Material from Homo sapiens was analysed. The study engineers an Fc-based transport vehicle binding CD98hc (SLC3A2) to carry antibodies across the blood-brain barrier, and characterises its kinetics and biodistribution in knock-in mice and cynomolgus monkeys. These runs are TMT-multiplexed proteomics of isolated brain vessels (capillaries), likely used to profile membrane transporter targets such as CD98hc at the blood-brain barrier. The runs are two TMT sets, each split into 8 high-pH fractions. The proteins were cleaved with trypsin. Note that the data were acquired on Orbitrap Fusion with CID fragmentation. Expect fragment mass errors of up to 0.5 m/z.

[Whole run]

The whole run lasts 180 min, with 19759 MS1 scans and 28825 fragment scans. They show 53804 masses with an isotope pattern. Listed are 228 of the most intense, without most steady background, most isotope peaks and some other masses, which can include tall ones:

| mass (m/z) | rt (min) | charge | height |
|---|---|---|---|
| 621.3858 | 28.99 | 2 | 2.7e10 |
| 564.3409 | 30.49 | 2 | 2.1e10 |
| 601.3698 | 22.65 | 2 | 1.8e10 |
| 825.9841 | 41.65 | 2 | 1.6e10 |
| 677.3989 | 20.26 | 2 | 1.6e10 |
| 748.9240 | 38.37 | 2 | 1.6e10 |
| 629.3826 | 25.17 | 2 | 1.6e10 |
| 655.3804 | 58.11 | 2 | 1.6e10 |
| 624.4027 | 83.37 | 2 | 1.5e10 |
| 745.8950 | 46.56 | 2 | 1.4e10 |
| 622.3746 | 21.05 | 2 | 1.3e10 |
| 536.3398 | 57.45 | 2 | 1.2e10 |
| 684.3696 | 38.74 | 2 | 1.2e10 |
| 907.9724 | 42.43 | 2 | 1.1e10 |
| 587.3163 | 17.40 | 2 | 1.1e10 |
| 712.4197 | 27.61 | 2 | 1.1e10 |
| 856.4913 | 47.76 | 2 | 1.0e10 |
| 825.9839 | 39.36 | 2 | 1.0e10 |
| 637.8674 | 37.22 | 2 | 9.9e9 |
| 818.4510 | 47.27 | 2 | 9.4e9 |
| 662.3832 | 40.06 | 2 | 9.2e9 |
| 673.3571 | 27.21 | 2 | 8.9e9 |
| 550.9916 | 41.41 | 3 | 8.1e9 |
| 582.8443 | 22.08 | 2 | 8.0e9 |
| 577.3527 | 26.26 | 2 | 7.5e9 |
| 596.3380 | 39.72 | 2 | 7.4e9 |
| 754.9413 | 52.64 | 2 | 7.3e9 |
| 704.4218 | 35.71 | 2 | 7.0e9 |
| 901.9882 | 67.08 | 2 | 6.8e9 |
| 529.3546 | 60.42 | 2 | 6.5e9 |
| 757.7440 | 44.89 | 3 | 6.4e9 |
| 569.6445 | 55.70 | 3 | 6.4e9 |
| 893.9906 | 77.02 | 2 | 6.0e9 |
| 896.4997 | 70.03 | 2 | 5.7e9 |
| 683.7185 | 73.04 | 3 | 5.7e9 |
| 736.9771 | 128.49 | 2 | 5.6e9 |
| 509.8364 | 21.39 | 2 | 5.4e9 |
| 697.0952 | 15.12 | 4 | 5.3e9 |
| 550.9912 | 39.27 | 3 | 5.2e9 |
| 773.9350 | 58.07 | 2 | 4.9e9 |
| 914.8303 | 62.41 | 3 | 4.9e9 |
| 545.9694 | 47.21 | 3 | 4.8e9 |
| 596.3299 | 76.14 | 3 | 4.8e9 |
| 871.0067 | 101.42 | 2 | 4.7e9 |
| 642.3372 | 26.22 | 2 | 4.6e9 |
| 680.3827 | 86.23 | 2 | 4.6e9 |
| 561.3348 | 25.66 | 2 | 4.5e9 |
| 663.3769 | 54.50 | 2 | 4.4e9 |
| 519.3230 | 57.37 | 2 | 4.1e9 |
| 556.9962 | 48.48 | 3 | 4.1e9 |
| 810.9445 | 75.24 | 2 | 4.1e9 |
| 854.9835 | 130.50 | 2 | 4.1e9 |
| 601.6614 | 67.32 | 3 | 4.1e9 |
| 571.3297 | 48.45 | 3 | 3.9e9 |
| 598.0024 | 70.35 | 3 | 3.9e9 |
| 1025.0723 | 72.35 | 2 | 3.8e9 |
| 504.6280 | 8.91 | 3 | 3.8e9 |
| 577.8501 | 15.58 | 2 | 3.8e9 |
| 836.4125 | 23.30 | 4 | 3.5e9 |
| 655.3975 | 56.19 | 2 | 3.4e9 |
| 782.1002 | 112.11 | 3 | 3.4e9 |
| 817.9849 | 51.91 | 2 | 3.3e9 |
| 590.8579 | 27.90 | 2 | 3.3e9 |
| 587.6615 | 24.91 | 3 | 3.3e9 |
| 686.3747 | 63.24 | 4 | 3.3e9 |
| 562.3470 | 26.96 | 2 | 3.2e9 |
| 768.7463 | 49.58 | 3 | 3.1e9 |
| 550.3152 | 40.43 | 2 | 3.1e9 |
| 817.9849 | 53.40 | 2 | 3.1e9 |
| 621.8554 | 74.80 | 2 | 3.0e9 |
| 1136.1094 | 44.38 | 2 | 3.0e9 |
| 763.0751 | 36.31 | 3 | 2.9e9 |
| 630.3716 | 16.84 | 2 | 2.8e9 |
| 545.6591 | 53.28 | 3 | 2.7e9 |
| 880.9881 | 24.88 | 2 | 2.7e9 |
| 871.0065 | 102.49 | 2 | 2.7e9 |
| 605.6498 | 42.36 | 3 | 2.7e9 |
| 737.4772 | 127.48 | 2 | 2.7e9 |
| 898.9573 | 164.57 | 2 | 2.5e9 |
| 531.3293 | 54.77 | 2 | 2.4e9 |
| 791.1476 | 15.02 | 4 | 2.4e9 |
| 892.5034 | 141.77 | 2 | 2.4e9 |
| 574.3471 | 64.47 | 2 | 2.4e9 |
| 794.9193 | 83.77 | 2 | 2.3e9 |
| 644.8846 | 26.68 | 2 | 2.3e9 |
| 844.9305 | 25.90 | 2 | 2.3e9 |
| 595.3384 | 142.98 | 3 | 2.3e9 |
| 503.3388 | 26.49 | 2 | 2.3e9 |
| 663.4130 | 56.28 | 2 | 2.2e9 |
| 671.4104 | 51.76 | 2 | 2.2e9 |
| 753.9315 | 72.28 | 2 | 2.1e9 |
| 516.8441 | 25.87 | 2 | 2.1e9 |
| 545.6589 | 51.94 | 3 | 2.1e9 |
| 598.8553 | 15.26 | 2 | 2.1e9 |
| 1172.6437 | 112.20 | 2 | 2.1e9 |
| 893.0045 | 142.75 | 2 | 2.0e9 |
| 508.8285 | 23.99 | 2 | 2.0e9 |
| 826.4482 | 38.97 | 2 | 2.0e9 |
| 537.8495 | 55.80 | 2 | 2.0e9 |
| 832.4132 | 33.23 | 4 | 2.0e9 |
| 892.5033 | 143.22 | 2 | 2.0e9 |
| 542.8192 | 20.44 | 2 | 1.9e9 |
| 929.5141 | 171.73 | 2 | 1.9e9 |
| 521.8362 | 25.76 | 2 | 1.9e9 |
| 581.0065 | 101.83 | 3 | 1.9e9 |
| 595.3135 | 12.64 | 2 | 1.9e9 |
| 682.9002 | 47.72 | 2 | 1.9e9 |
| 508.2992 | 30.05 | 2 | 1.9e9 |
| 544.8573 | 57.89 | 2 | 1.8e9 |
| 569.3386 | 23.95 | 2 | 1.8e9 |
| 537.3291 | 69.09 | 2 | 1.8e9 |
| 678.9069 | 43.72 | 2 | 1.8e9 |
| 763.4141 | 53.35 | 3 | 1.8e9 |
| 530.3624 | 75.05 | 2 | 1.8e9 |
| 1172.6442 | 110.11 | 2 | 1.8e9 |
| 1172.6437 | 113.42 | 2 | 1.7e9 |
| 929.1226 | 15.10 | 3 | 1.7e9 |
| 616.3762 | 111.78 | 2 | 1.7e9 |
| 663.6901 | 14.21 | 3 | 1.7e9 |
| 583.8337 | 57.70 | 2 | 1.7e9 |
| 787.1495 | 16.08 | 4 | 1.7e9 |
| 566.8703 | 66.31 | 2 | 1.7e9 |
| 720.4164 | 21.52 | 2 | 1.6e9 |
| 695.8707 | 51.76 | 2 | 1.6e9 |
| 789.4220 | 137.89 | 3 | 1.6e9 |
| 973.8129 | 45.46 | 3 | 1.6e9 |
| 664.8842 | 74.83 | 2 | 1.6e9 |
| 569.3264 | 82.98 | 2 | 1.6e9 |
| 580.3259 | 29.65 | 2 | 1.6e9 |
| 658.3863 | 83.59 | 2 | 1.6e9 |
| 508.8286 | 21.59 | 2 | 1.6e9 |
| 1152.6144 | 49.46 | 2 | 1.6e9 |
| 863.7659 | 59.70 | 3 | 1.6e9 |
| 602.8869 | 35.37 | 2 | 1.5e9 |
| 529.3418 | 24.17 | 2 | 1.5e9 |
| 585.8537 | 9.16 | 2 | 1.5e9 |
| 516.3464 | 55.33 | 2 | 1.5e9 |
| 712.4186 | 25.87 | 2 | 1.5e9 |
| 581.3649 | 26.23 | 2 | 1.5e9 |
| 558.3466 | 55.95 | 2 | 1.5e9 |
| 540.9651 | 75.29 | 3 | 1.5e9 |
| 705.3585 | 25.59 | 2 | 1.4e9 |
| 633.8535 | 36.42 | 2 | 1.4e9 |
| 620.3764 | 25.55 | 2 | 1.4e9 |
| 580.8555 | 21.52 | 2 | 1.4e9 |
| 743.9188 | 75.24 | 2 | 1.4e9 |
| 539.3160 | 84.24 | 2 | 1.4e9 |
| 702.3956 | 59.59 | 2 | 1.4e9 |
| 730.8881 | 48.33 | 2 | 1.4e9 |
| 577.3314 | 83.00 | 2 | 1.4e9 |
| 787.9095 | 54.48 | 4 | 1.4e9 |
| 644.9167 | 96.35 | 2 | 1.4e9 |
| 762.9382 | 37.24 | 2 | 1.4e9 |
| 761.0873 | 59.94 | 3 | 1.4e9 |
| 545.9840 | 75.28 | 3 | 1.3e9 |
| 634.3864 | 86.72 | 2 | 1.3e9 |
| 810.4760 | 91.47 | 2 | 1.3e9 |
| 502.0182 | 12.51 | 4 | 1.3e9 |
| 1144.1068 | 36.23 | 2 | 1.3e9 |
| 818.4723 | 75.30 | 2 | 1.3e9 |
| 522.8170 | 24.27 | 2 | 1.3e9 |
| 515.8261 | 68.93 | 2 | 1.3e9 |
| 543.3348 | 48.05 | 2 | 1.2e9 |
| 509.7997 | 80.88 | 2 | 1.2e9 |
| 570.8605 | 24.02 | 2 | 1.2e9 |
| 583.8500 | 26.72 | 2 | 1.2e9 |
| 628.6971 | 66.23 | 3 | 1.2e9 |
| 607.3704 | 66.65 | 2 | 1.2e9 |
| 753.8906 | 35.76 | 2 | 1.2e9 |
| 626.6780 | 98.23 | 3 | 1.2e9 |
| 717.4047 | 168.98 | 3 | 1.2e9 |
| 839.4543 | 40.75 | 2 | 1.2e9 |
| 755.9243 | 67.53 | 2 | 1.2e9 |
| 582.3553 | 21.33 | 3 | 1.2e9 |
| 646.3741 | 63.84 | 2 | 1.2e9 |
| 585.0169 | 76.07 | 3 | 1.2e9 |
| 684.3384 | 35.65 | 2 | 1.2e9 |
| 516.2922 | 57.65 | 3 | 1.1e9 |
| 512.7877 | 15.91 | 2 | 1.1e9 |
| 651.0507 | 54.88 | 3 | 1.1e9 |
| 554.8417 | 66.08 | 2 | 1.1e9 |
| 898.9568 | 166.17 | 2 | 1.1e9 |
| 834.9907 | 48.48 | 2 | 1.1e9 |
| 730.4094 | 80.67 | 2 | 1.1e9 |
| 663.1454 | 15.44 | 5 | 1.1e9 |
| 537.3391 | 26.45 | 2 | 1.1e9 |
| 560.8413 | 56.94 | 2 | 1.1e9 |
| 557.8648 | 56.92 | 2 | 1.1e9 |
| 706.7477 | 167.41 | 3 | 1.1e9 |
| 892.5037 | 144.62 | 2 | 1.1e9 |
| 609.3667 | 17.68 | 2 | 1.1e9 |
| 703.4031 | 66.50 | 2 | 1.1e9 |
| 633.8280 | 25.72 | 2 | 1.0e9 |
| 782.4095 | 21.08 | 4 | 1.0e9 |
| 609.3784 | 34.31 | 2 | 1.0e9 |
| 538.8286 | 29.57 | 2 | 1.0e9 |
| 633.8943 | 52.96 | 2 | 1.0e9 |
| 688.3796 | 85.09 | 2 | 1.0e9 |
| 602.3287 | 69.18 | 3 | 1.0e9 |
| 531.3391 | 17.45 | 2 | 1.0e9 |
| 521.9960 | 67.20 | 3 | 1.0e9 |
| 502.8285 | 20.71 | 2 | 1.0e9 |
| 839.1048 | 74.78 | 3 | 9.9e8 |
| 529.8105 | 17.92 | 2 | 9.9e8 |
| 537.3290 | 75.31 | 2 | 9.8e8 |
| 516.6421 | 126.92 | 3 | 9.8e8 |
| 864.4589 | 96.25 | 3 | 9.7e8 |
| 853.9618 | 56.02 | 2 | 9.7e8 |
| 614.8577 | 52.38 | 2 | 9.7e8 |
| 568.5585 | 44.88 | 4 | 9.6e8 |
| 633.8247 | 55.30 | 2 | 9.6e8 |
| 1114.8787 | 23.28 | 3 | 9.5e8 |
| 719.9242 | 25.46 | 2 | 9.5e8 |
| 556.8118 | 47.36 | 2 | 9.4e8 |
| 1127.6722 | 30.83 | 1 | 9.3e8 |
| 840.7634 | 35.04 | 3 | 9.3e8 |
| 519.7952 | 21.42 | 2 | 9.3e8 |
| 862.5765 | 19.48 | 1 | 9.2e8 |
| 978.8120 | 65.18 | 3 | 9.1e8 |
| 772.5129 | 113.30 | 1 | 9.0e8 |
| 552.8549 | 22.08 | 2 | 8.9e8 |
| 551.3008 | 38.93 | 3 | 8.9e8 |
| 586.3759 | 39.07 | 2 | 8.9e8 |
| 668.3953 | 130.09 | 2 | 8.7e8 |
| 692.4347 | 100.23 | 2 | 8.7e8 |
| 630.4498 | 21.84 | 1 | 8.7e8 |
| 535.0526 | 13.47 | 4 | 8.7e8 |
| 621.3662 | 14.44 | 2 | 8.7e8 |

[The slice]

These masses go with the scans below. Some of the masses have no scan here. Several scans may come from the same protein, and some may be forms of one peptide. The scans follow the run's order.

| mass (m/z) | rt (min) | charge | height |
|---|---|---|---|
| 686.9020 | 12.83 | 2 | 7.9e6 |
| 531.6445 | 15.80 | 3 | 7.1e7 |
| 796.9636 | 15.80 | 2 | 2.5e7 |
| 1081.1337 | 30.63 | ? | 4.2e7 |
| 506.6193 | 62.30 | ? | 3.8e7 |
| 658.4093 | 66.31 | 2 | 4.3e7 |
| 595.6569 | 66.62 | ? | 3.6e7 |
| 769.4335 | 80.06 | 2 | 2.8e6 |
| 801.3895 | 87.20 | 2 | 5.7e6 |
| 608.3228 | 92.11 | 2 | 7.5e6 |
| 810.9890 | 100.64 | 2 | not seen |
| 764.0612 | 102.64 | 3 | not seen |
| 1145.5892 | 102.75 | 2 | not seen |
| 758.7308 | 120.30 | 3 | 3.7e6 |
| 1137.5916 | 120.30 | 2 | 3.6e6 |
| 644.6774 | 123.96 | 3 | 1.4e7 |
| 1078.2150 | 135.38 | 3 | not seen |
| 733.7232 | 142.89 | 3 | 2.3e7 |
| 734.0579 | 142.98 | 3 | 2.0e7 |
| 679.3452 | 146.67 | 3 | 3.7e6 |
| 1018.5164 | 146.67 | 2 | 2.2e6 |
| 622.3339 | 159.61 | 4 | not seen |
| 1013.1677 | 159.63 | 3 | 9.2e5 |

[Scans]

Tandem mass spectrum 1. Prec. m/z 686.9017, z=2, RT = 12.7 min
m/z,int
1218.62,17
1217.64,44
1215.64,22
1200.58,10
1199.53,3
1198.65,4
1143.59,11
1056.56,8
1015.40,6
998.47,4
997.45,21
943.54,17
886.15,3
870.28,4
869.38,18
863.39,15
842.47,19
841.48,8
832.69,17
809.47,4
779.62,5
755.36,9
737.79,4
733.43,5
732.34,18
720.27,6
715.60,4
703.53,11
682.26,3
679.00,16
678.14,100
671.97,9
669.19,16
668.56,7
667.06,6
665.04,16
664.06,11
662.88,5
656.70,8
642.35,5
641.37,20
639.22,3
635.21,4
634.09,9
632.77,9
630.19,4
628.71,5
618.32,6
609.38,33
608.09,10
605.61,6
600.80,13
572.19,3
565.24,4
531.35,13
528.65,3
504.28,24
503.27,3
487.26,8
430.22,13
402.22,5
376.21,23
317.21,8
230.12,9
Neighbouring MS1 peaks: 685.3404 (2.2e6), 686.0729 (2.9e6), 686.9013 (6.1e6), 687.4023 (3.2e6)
Matched peaks:
376.21: y1
504.28: y2
641.37: y3
755.36: y4
842.47: y5
943.54: y6
1056.56: y7
528.65: y7++
317.21: b1
430.22: b2
531.35: b3
618.32: b4
732.34: b5
869.38: b6
997.45: b7
487.26: y2-NH3
402.22: a2
503.27: a3
678.14: prec-H2O++
642.35: y3 isotope
733.43: b5 isotope
870.28: b6 isotope
998.47: b7 isotope
Top candidate: (+229.16)-SLTSNHQK(+229.16) (very strong)

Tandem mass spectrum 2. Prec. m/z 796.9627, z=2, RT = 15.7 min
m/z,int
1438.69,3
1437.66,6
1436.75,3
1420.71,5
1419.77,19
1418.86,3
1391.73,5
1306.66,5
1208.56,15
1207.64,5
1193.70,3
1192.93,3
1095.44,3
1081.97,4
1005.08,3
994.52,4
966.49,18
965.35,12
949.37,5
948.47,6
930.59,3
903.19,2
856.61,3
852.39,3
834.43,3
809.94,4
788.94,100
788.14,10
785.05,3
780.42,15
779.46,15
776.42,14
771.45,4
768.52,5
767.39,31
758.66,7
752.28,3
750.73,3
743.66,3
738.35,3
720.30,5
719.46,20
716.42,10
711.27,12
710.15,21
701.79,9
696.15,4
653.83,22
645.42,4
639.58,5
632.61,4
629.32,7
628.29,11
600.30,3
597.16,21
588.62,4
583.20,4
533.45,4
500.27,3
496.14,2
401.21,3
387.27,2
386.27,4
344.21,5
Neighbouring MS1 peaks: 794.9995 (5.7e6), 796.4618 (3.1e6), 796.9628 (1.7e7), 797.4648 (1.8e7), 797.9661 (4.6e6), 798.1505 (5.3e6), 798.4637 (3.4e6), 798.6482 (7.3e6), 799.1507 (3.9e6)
Matched peaks:
401.21: y3
965.35: y8
1207.64: y10
386.27: b1
628.29: b3
856.61: b5
597.16: b8++
653.83: b9++
1418.86: b10
710.15: b10++
719.46: y6-H2O
834.43: y7-NH3
948.47: y8-NH3
788.14: prec-H2O++
788.94: prec-NH3++
720.30: y6-H2O isotope
949.37: y8-NH3 isotope
Top candidate: (+229.16)-RLENNHAQLLR (very strong)

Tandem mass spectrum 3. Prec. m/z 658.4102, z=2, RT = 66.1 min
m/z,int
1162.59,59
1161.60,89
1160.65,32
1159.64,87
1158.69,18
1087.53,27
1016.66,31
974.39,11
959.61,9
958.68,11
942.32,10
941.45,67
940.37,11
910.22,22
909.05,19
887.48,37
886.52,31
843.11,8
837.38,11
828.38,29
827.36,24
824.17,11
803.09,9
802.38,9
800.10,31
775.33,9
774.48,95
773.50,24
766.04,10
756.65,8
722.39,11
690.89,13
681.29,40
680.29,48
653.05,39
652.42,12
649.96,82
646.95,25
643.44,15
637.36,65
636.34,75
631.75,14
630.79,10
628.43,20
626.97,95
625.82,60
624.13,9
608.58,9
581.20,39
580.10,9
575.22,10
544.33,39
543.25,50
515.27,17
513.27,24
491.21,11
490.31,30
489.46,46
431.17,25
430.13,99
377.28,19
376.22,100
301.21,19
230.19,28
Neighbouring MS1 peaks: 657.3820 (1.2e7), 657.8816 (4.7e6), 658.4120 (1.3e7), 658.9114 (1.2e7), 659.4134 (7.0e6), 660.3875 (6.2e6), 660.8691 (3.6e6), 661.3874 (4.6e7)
Matched peaks:
376.22: y1
489.46: y2
636.34: y3
773.50: y4
886.52: y5
301.21: b1
430.13: b2
543.25: b3
680.29: b4
827.36: b5
940.37: b6
515.27: a3
377.28: y1 isotope
431.17: b2 isotope
Top candidate: (+229.16)-AEIHFLK(+229.16) (very strong)

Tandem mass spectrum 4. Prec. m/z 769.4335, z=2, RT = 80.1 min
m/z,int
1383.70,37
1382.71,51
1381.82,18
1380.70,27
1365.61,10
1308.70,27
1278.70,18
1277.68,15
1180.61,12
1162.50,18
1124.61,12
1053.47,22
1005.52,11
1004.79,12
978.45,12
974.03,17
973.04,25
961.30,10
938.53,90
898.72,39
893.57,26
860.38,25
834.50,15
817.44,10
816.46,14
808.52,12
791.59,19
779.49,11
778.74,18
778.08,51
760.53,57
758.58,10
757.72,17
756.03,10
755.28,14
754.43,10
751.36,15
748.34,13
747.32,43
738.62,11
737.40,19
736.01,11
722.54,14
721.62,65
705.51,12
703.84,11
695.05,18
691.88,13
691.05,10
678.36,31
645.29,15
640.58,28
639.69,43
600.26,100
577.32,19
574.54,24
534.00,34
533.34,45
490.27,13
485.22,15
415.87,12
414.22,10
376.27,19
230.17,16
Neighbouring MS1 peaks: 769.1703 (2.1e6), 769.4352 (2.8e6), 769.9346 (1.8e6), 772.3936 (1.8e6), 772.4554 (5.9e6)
Matched peaks:
376.27: y1
490.27: y2
577.32: y3
678.36: y4
791.59: y5
938.53: y6
1053.47: y7
1124.61: y8
414.22: b2
485.22: b3
600.26: b4
747.32: b5
860.38: b6
1162.50: b9
760.53: prec-H2O++
748.34: b5 isotope
Top candidate: (+229.16)-PSADFLTSNK(+229.16) (very strong)

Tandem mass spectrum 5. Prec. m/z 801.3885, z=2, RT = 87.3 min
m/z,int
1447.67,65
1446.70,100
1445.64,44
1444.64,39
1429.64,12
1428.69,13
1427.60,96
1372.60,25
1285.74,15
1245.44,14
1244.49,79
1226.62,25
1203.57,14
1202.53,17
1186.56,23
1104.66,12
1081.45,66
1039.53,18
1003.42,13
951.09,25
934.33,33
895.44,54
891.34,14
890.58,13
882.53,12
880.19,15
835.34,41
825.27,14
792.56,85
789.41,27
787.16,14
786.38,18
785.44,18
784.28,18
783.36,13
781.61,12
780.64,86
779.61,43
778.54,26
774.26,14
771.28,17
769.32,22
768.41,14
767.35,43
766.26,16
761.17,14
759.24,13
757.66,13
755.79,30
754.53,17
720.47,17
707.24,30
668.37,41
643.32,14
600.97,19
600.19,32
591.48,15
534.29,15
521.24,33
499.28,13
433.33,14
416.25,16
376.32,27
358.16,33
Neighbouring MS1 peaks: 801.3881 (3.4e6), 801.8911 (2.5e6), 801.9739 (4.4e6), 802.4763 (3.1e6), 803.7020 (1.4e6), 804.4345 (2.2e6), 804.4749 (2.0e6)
Matched peaks:
707.24: y5
835.34: y6
934.33: y7
1081.45: y8
1244.49: y9
358.16: b1
668.37: b3
767.35: b4
895.44: b5
1427.60: b9
521.24: b2 or y4
792.56: prec-H2O++
768.41: b4 isotope
1245.44: y9 isotope
1428.69: b9 isotope
Top candidate: (+229.16)-QYFVQWC(+57.02)ADR (very strong)

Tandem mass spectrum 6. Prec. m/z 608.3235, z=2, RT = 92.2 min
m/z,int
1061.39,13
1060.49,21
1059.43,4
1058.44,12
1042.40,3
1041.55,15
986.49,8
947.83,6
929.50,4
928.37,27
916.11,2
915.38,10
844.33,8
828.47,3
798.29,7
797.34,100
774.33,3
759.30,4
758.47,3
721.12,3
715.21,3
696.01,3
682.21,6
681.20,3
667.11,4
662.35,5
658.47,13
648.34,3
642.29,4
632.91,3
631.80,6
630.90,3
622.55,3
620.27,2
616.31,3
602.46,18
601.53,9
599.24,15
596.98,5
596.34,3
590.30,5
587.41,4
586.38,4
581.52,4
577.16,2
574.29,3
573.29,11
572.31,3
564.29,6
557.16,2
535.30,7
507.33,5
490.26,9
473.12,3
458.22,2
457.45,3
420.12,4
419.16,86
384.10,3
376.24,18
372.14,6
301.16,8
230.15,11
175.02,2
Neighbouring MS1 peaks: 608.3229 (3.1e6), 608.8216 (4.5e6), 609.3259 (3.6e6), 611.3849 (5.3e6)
Matched peaks:
175.02: y1
419.16: y3
681.20: y5
844.33: y6
915.38: y7
301.16: b1
372.14: b2
535.30: b3
797.34: b5
928.37: b6
1041.55: b7
507.33: a3
599.24: prec-H2O++
420.12: y3 isotope
798.29: b5 isotope
929.50: b6 isotope
1042.40: b7 isotope
Top candidate: (+229.16)-AAYFDMIR (very strong)

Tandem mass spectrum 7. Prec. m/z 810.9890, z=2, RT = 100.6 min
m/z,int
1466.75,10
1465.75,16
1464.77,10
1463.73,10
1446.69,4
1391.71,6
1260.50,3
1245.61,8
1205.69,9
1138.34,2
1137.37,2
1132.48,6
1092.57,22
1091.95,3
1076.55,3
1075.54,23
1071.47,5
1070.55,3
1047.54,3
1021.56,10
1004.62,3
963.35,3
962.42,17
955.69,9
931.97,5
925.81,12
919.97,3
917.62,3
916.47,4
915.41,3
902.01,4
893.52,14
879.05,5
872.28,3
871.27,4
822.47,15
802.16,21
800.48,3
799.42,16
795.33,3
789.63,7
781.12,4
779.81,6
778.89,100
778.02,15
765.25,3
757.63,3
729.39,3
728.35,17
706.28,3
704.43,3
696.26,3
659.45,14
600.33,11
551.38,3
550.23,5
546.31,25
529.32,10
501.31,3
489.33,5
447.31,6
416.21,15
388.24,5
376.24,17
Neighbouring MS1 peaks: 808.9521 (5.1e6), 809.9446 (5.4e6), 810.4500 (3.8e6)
Matched peaks:
376.24: y1
489.33: y2
546.31: y3
659.45: y4
822.47: y5
893.52: y6
447.31: y6++
1021.56: y7
1092.57: y8
1205.69: y9
416.21: b2
600.33: b4
728.35: b5
799.42: b6
962.42: b7
1075.54: b8
1132.48: b9
1245.61: b10
1004.62: y7-NH3
388.24: a2
501.31: a3
1047.54: a8
529.32: b3 or y3-NH3
802.16: prec-H2O++
729.39: b5 isotope
800.48: b6 isotope
963.35: b7 isotope
1076.55: b8 isotope
Top candidate: (+229.16)-GEIAQAYIGLK(+229.16) (very strong)

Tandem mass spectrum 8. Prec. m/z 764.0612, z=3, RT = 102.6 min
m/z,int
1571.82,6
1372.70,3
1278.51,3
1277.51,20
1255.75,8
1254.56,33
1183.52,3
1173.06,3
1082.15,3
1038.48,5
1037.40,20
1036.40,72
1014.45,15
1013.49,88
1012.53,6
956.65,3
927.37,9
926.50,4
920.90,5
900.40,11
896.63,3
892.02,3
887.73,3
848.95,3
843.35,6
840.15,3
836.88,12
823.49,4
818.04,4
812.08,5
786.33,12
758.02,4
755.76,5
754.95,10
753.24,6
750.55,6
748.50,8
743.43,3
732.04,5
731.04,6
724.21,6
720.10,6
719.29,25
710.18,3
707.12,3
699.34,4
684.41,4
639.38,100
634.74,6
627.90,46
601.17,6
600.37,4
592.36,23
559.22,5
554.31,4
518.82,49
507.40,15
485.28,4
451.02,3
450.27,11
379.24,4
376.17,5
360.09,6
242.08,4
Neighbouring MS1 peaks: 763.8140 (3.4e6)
Matched peaks:
379.24: y3
450.27: y4
719.29: y7
360.09: y7++
1036.40: y10
518.82: y10++
1277.51: y13
639.38: y13++
724.21: y15++
485.28: b3
843.35: b7
900.40: b8
1013.49: b9
507.40: b9++
1183.52: b11
592.36: b11++
1254.56: b12
627.90: b12++
684.41: b13++
1571.82: b15
786.33: b15++
920.90: b18++
956.65: b19++
720.10: y7 isotope
1014.45: b9 isotope
1037.40: y10 isotope
1255.75: b12 isotope
1278.51: y13 isotope
Top candidate: (+229.16)-VGVSGDVGLP(+15.99)GAP(+15.99)GFP(+15.99)GVAGM(+15.99)R (weak)

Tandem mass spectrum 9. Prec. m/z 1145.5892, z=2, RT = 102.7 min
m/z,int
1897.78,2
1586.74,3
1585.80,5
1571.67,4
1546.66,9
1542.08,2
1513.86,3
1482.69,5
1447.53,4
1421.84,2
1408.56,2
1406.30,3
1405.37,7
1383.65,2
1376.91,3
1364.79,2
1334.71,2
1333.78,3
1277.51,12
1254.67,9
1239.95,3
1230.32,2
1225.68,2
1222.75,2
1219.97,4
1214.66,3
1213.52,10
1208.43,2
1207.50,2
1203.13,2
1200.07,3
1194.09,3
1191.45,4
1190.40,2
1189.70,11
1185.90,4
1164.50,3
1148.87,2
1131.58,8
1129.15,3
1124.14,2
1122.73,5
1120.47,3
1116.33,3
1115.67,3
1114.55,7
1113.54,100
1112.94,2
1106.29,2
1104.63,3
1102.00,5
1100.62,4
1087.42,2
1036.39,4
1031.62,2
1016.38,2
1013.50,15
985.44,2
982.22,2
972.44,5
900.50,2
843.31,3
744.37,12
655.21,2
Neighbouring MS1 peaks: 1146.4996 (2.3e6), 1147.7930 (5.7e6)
Matched peaks:
1036.39: y10
1164.50: y12
1277.51: y13
1447.53: y15
1546.66: y16
744.37: b6
843.31: b7
900.50: b8
1013.50: b9
1254.67: b12
1571.67: b15
985.44: a9
Top candidate: (+229.16)-VGVSGDVGLP(+15.99)GAP(+15.99)GFP(+15.99)GVAGM(+15.99)R (weak)

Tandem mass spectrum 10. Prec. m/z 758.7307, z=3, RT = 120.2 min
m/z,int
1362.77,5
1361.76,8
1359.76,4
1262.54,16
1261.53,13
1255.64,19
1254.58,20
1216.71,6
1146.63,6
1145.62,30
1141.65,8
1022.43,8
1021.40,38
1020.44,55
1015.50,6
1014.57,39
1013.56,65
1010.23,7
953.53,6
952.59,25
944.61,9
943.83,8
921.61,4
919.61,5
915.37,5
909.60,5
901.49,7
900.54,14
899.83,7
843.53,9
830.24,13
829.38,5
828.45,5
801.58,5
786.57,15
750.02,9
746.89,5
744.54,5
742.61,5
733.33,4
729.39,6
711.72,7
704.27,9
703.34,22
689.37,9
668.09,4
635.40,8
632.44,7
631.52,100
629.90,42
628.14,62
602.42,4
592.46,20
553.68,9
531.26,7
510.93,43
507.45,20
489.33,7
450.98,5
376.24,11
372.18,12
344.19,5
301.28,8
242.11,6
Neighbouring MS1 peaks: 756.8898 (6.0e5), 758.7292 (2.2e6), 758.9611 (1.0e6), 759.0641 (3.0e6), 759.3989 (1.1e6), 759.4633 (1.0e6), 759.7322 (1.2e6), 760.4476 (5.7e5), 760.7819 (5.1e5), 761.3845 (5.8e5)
Matched peaks:
703.34: y7
1020.44: y10
510.93: y10++
1261.53: y13
631.52: y13++
900.54: b8
1013.56: b9
507.45: b9++
592.46: b11++
1254.58: b12
628.14: b12++
786.57: b15++
301.28: a1
704.27: y7 isotope
901.49: b8 isotope
1014.57: b9 isotope
1021.40: y10 isotope
1255.64: b12 isotope
Top candidate: (+229.16)-VGVSGDVGLP(+15.99)GAP(+15.99)GFP(+15.99)GVAGMR (very weak); or (+229.16)-VGVSGDVGLP(+15.99)GAP(+15.99)GFPGVAGM(+15.99)R (very weak)
The fragments leave the site open.

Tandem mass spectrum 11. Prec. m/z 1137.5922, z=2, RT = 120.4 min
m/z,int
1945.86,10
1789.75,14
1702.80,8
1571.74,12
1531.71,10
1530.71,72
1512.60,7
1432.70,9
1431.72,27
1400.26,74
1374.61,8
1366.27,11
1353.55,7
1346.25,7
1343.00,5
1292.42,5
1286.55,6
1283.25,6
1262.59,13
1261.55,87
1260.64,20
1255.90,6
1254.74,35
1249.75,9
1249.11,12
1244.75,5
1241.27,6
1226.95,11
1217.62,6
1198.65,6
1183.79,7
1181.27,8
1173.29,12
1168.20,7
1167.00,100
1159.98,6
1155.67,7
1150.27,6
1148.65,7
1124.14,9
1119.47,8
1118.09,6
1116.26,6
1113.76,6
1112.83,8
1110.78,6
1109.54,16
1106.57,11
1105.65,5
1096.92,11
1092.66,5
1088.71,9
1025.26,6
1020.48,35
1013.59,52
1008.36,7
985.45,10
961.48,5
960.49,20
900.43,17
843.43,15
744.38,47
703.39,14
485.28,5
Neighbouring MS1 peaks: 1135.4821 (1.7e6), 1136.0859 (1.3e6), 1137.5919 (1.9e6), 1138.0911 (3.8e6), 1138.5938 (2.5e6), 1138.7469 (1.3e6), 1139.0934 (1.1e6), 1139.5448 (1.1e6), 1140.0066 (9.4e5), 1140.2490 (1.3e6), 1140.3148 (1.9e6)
Matched peaks:
703.39: y7
1020.48: y10
1148.65: y12
1261.55: y13
1374.61: y14
1431.72: y15
1530.71: y16
1702.80: y18
1789.75: y19
1945.86: y21
485.28: b3
744.38: b6
843.43: b7
900.43: b8
1013.59: b9
1183.79: b11
1254.74: b12
1571.74: b15
1109.54: b10-NH3
985.45: a9
1155.67: a11
1255.90: b12 isotope
1262.59: y13 isotope
1432.70: y15 isotope
1531.71: y16 isotope
Top candidate: (+229.16)-VGVSGDVGLP(+15.99)GAP(+15.99)GFP(+15.99)GVAGMR (moderate); or (+229.16)-VGVSGDVGLP(+15.99)GAP(+15.99)GFPGVAGM(+15.99)R (very weak)
The fragments leave the site open.

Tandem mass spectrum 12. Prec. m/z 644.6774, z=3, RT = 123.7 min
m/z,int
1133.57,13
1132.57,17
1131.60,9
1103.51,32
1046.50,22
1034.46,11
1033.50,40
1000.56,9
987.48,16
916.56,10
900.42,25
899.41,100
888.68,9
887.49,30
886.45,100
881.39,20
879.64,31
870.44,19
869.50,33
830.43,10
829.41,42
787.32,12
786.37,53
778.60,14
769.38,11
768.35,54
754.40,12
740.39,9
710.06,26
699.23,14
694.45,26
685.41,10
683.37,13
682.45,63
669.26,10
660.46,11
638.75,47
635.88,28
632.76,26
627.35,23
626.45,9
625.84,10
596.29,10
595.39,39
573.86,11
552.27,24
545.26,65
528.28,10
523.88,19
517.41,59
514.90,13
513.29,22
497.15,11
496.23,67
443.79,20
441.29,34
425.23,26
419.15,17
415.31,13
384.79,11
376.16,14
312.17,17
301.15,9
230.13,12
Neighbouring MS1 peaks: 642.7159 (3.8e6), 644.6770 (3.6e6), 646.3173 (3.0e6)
Matched peaks:
312.17: y2
425.23: y3
496.23: y4
595.39: y5
682.45: y6
829.41: y7
415.31: y7++
886.45: y8
443.79: y8++
1033.50: y9
517.41: y9++
573.86: y10++
694.45: y13++
545.26: b3
699.23: b5
786.37: b6
899.41: b7
1046.50: b8
523.88: b8++
1103.51: b9
552.27: b9++
625.84: b10++
669.26: b11++
754.40: b13++
879.64: b15++
768.35: b6-H2O
881.39: b7-H2O
514.90: b8-H2O++
660.46: b11-H2O++
710.06: b12-H2O++
638.75: prec-H2O+++
497.15: y4 isotope
596.29: y5 isotope
683.37: y6 isotope
769.38: b6-H2O isotope
830.43: y7 isotope
887.49: y8 isotope
900.42: b7 isotope
1034.46: y9 isotope
Top candidate: (+229.16)-EGEPGSLFGFSVALHR (very strong)

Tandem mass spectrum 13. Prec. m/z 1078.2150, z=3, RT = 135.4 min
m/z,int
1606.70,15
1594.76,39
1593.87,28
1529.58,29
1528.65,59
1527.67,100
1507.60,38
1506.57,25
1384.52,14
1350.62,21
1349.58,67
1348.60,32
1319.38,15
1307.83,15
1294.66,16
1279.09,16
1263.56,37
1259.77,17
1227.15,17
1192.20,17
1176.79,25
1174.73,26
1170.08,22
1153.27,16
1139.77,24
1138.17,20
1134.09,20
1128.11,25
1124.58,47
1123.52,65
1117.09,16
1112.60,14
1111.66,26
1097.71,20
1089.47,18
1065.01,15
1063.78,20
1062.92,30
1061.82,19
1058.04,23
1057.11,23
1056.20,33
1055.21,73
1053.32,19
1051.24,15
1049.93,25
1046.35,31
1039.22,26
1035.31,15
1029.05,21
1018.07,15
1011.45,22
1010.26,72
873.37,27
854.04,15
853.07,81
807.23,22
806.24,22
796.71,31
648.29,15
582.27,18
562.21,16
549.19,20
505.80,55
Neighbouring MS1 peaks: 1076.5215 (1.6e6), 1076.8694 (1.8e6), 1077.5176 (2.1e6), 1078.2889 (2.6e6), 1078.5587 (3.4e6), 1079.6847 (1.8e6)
Matched peaks: none made
Top candidate: unidentified

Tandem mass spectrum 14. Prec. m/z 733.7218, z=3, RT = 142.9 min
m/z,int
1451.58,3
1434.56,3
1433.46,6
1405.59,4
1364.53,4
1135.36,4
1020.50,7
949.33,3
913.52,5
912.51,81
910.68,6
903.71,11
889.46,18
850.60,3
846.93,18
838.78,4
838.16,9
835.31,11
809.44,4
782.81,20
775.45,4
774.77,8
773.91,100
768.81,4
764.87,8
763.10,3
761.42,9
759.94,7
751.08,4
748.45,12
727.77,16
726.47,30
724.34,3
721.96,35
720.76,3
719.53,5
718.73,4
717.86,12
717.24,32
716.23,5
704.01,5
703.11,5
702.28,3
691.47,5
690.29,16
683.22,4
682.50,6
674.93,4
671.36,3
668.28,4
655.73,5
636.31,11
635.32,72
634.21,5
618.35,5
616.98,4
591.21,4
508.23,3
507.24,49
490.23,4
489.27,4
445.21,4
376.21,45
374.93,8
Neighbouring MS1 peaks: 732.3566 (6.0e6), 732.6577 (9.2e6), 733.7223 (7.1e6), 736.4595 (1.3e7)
Matched peaks:
376.21: y1
507.24: y2
635.32: y3
748.45: y4
835.31: y5
655.73: y9++
591.21: b3
690.29: b4
761.42: b5
889.46: b6
1020.50: b7
1364.53: b10
1451.58: b11
726.47: b11++
782.81: b12++
912.51: b14++
489.27: y2-H2O
618.35: y3-NH3
717.24: b11-H2O++
773.91: b12-H2O++
838.16: b13-H2O++
903.71: b14-H2O++
727.77: prec-H2O+++
508.23: y2 isotope
636.31: y3 isotope
691.47: b4 isotope
Top candidate: (+229.16)-IFTVAQMDDNSIQMK(+229.16) (very strong)

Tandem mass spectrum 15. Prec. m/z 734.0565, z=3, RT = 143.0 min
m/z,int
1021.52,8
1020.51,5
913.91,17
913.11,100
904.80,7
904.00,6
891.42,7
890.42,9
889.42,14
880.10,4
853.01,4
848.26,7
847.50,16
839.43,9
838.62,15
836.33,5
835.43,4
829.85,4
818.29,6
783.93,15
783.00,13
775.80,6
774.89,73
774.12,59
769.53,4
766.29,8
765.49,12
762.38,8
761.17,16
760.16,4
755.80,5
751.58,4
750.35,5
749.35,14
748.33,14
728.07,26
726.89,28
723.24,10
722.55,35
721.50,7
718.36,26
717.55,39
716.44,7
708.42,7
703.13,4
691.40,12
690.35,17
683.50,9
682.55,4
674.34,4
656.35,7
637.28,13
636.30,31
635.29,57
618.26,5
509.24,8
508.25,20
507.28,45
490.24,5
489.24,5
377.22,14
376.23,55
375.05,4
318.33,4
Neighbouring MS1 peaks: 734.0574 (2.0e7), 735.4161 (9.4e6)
Compared with scan 14, this peptide measures about 1.00 Da heavier. Shared peaks include scan 14's b6, b7, b11++, y1, y2, y3, y4 and y5.
Matched peaks:
376.23: y1
507.28: y2
635.29: y3
748.33: y4
835.43: y5
656.35: y9++
755.80: y11++
690.35: b4
889.42: b6
1020.51: b7
683.50: b10++
726.89: b11++
847.50: b13++
913.11: b14++
489.24: y2-H2O
618.26: y3-NH3
377.22: y1 isotope
508.25: y2 isotope
636.30: y3 isotope
890.42: b6 isotope
Top candidate: (+229.16)-IFTVAQMDDN(+0.98)SIQMK(+229.16) (weak); or (+229.16)-IFTVAQ(+0.98)MDDNSIQMK(+229.16) (very weak); or (+229.16)-IFTVAQMDDNSIQ(+0.98)MK(+229.16) (very weak)
The fragments leave the site open.

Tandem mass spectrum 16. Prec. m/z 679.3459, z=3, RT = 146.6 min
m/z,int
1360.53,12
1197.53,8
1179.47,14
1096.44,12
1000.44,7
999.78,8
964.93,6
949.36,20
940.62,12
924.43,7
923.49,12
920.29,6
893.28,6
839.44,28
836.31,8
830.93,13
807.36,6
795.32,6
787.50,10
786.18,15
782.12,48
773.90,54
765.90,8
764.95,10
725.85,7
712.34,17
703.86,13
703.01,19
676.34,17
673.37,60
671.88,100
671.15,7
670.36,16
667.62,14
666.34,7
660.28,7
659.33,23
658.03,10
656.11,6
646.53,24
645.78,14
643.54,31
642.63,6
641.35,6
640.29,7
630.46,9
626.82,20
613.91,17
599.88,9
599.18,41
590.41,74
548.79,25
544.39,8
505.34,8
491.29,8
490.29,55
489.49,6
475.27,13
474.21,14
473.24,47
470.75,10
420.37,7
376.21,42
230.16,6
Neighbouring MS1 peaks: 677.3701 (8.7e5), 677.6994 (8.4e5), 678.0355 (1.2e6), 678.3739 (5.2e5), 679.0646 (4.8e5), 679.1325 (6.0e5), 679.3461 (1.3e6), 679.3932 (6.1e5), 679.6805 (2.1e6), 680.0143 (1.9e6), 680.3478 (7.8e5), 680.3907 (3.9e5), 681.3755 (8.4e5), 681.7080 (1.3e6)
Matched peaks:
376.21: y1
490.29: y2
676.34: y3
839.44: y4
470.75: y5++
544.39: y6++
795.32: y11++
836.31: b6
949.36: b7
1096.44: b8
548.79: b8++
1197.53: b9
599.18: b9++
1360.53: b10
773.90: b11++
830.93: b12++
473.24: y2-NH3
659.33: y3-NH3
923.49: y5-NH3
1179.47: b9-H2O
590.41: b9-H2O++
671.88: b10-H2O++
764.95: b11-H2O++
673.37: prec-H2O+++
474.21: y2-NH3 isotope
491.29: y2 isotope
660.28: y3-NH3 isotope
924.43: y5-NH3 isotope
Top candidate: (+229.16)-SMSDDALFTYWNK(+229.16) (very strong)

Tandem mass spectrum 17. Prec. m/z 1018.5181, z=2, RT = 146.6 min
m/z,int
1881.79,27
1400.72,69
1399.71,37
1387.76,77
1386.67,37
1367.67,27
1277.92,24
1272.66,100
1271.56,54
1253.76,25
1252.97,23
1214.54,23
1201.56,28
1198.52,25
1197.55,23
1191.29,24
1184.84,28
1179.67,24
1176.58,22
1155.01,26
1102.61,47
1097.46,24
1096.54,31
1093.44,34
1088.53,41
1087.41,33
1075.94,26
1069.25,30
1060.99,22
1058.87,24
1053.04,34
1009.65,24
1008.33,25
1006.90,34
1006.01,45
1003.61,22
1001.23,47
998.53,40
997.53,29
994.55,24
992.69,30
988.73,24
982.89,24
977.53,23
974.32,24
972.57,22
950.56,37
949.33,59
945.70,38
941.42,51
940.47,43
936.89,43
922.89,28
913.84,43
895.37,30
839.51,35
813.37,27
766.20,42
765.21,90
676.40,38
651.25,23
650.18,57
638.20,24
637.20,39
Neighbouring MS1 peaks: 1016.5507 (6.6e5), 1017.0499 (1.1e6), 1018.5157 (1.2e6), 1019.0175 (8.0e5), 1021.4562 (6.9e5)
Same neutral mass as scan 16, at another charge and at about the same time. Recurring here: that scan's b7, b8, b9, y3 and y4.
Matched peaks:
676.40: y3
839.51: y4
940.47: y5
1087.41: y6
1271.56: y8
1386.67: y9
650.18: b4
765.21: b5
949.33: b7
1096.54: b8
1197.55: b9
1009.65: prec-H2O++
651.25: b4 isotope
766.20: b5 isotope
1097.46: b8 isotope
Top candidate: (+229.16)-SMSDDALFTYWNK(+229.16) (very strong)

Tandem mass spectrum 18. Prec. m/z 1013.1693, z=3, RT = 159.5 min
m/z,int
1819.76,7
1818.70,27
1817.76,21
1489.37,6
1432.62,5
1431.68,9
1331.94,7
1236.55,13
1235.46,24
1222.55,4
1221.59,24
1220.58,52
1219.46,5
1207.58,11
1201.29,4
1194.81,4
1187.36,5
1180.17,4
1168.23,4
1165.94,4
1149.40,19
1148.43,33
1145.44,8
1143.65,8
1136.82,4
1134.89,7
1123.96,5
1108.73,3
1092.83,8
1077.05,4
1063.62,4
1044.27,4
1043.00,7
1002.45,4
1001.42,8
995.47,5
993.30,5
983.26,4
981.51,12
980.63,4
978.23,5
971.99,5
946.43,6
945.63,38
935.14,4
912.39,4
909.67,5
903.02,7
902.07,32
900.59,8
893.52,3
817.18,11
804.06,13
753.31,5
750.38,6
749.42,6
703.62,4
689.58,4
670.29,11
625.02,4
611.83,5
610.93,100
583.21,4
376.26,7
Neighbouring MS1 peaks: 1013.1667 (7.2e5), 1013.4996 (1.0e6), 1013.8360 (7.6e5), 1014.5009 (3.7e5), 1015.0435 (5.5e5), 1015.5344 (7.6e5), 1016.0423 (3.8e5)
Matched peaks:
376.26: y1
749.42: y4
912.39: y5
1220.58: y8
610.93: y8++
804.06: y12++
902.07: y14++
945.63: y15++
753.31: b6
1001.42: b8
1148.43: b9
1235.46: b10
1431.68: b12
817.18: b14++
1817.76: b16
1063.62: b19++
1145.44: b20++
900.59: b16-H2O++
1207.58: y19++ or a10
1002.45: b8 isotope
1149.40: b9 isotope
1221.59: y8 isotope
1236.55: b10 isotope
1818.70: b16 isotope
Top candidate: (+42.01)-MNHTVQTFFSPVNSGQPPNYEMLK(+229.16) (very strong)

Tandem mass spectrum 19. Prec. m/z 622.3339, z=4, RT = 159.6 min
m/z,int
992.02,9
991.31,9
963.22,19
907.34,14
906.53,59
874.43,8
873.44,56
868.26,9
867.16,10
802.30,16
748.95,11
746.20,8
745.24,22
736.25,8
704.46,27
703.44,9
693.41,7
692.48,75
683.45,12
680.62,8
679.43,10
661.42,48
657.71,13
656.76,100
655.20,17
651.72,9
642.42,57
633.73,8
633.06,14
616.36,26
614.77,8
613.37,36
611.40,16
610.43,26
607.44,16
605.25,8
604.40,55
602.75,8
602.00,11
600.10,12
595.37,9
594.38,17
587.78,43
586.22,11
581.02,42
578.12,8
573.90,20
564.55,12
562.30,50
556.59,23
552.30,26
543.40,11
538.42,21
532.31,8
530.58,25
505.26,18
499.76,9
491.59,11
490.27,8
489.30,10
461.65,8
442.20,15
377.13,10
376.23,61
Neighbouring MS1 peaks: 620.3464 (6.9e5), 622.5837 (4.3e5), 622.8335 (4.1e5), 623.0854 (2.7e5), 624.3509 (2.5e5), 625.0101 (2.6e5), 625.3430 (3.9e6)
Matched peaks:
376.23: y1
505.26: y2
562.30: y3
656.76: y10++
692.48: y11++
748.95: y12++
552.30: b10++
587.78: b11++
616.36: b12++
802.30: b15++
581.02: b16+++
906.53: b17++
963.22: b18++
642.42: b18+++
661.42: b19+++
377.13: y1 isotope
Top candidate: FEHSLGVGYLAGC(+57.02)LVHALGEK(+229.16) (very strong)

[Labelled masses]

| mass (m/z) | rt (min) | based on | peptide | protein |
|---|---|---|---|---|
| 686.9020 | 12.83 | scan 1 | (+229.16)-SLTSNHQK(+229.16) | CAVIN2 |
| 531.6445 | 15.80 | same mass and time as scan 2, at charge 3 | (+229.16)-RLENNHAQLLR | CAVIN2 |
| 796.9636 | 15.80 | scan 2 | (+229.16)-RLENNHAQLLR | CAVIN2 |
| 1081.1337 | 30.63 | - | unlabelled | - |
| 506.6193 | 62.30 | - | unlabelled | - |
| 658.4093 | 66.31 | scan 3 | (+229.16)-AEIHFLK(+229.16) | ITGA7 |
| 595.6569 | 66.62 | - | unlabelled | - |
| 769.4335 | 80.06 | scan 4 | (+229.16)-PSADFLTSNK(+229.16) | DOCK9 |
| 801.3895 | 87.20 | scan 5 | (+229.16)-QYFVQWC(+57.02)ADR | SAMHD1 |
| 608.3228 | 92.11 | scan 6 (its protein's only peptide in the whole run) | (+229.16)-AAYFDMIR | PTPRK (rests on one peptide) |
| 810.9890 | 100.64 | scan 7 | (+229.16)-GEIAQAYIGLK(+229.16) | MYO5A |
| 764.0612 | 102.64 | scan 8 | (+229.16)-VGVSGDVGLP(+15.99)GAP(+15.99)GFP(+15.99)GVAGM(+15.99)R (only a guess) | COL4A6, if the peptide is right |
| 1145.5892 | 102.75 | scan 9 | (+229.16)-VGVSGDVGLP(+15.99)GAP(+15.99)GFP(+15.99)GVAGM(+15.99)R (only a guess) | COL4A6, if the peptide is right |
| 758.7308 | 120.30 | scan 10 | (+229.16)-VGVSGDVGLP(+15.99)GAP(+15.99)GFP(+15.99)GVAGMR (only a guess) | COL4A6, if the peptide is right |
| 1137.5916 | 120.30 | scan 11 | (+229.16)-VGVSGDVGLP(+15.99)GAP(+15.99)GFP(+15.99)GVAGMR (uncertain) | COL4A6, if the peptide is right |
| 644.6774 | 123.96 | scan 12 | (+229.16)-EGEPGSLFGFSVALHR | ITGA7 |
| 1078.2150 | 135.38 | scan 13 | unlabelled | - |
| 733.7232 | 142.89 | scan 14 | (+229.16)-IFTVAQMDDNSIQMK(+229.16) | SLC12A5 (or a close relative) |
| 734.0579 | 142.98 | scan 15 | (+229.16)-IFTVAQMDDN(+0.98)SIQMK(+229.16) (uncertain) | SLC12A5 (or a close relative), if the peptide is right |
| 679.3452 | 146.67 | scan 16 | (+229.16)-SMSDDALFTYWNK(+229.16) | DOCK9 |
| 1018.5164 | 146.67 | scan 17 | (+229.16)-SMSDDALFTYWNK(+229.16) | DOCK9 |
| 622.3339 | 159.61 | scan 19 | FEHSLGVGYLAGC(+57.02)LVHALGEK(+229.16) | SAMHD1 |
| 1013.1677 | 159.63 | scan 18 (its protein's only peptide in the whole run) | (+42.01)-MNHTVQTFFSPVNSGQPPNYEMLK(+229.16) | IFITM3 (or a close relative) (rests on one peptide) |

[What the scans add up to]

- Scans 1 and 2: 2 peptides of Caveolae-associated protein 2 (CAVIN2, O95810). These scans cover residues 141-151 and 274-281 of its 425 residues.
- Scans 3 and 12: 2 peptides of Integrin alpha-7 (ITGA7, Q13683). These scans cover residues 45-60 and 672-678 of its 1181 residues.
- Scans 4, 16 and 17: 2 peptides of Dedicator of cytokinesis protein 9 (DOCK9, Q9BZ29). These scans cover residues 946-955 and 1313-1325 of its 2069 residues.
- Scans 5 and 19: 2 peptides of Deoxynucleoside triphosphate triphosphohydrolase SAMHD1 (SAMHD1, Q9Y3Z3). These scans cover residues 165-185 and 567-576 of its 626 residues.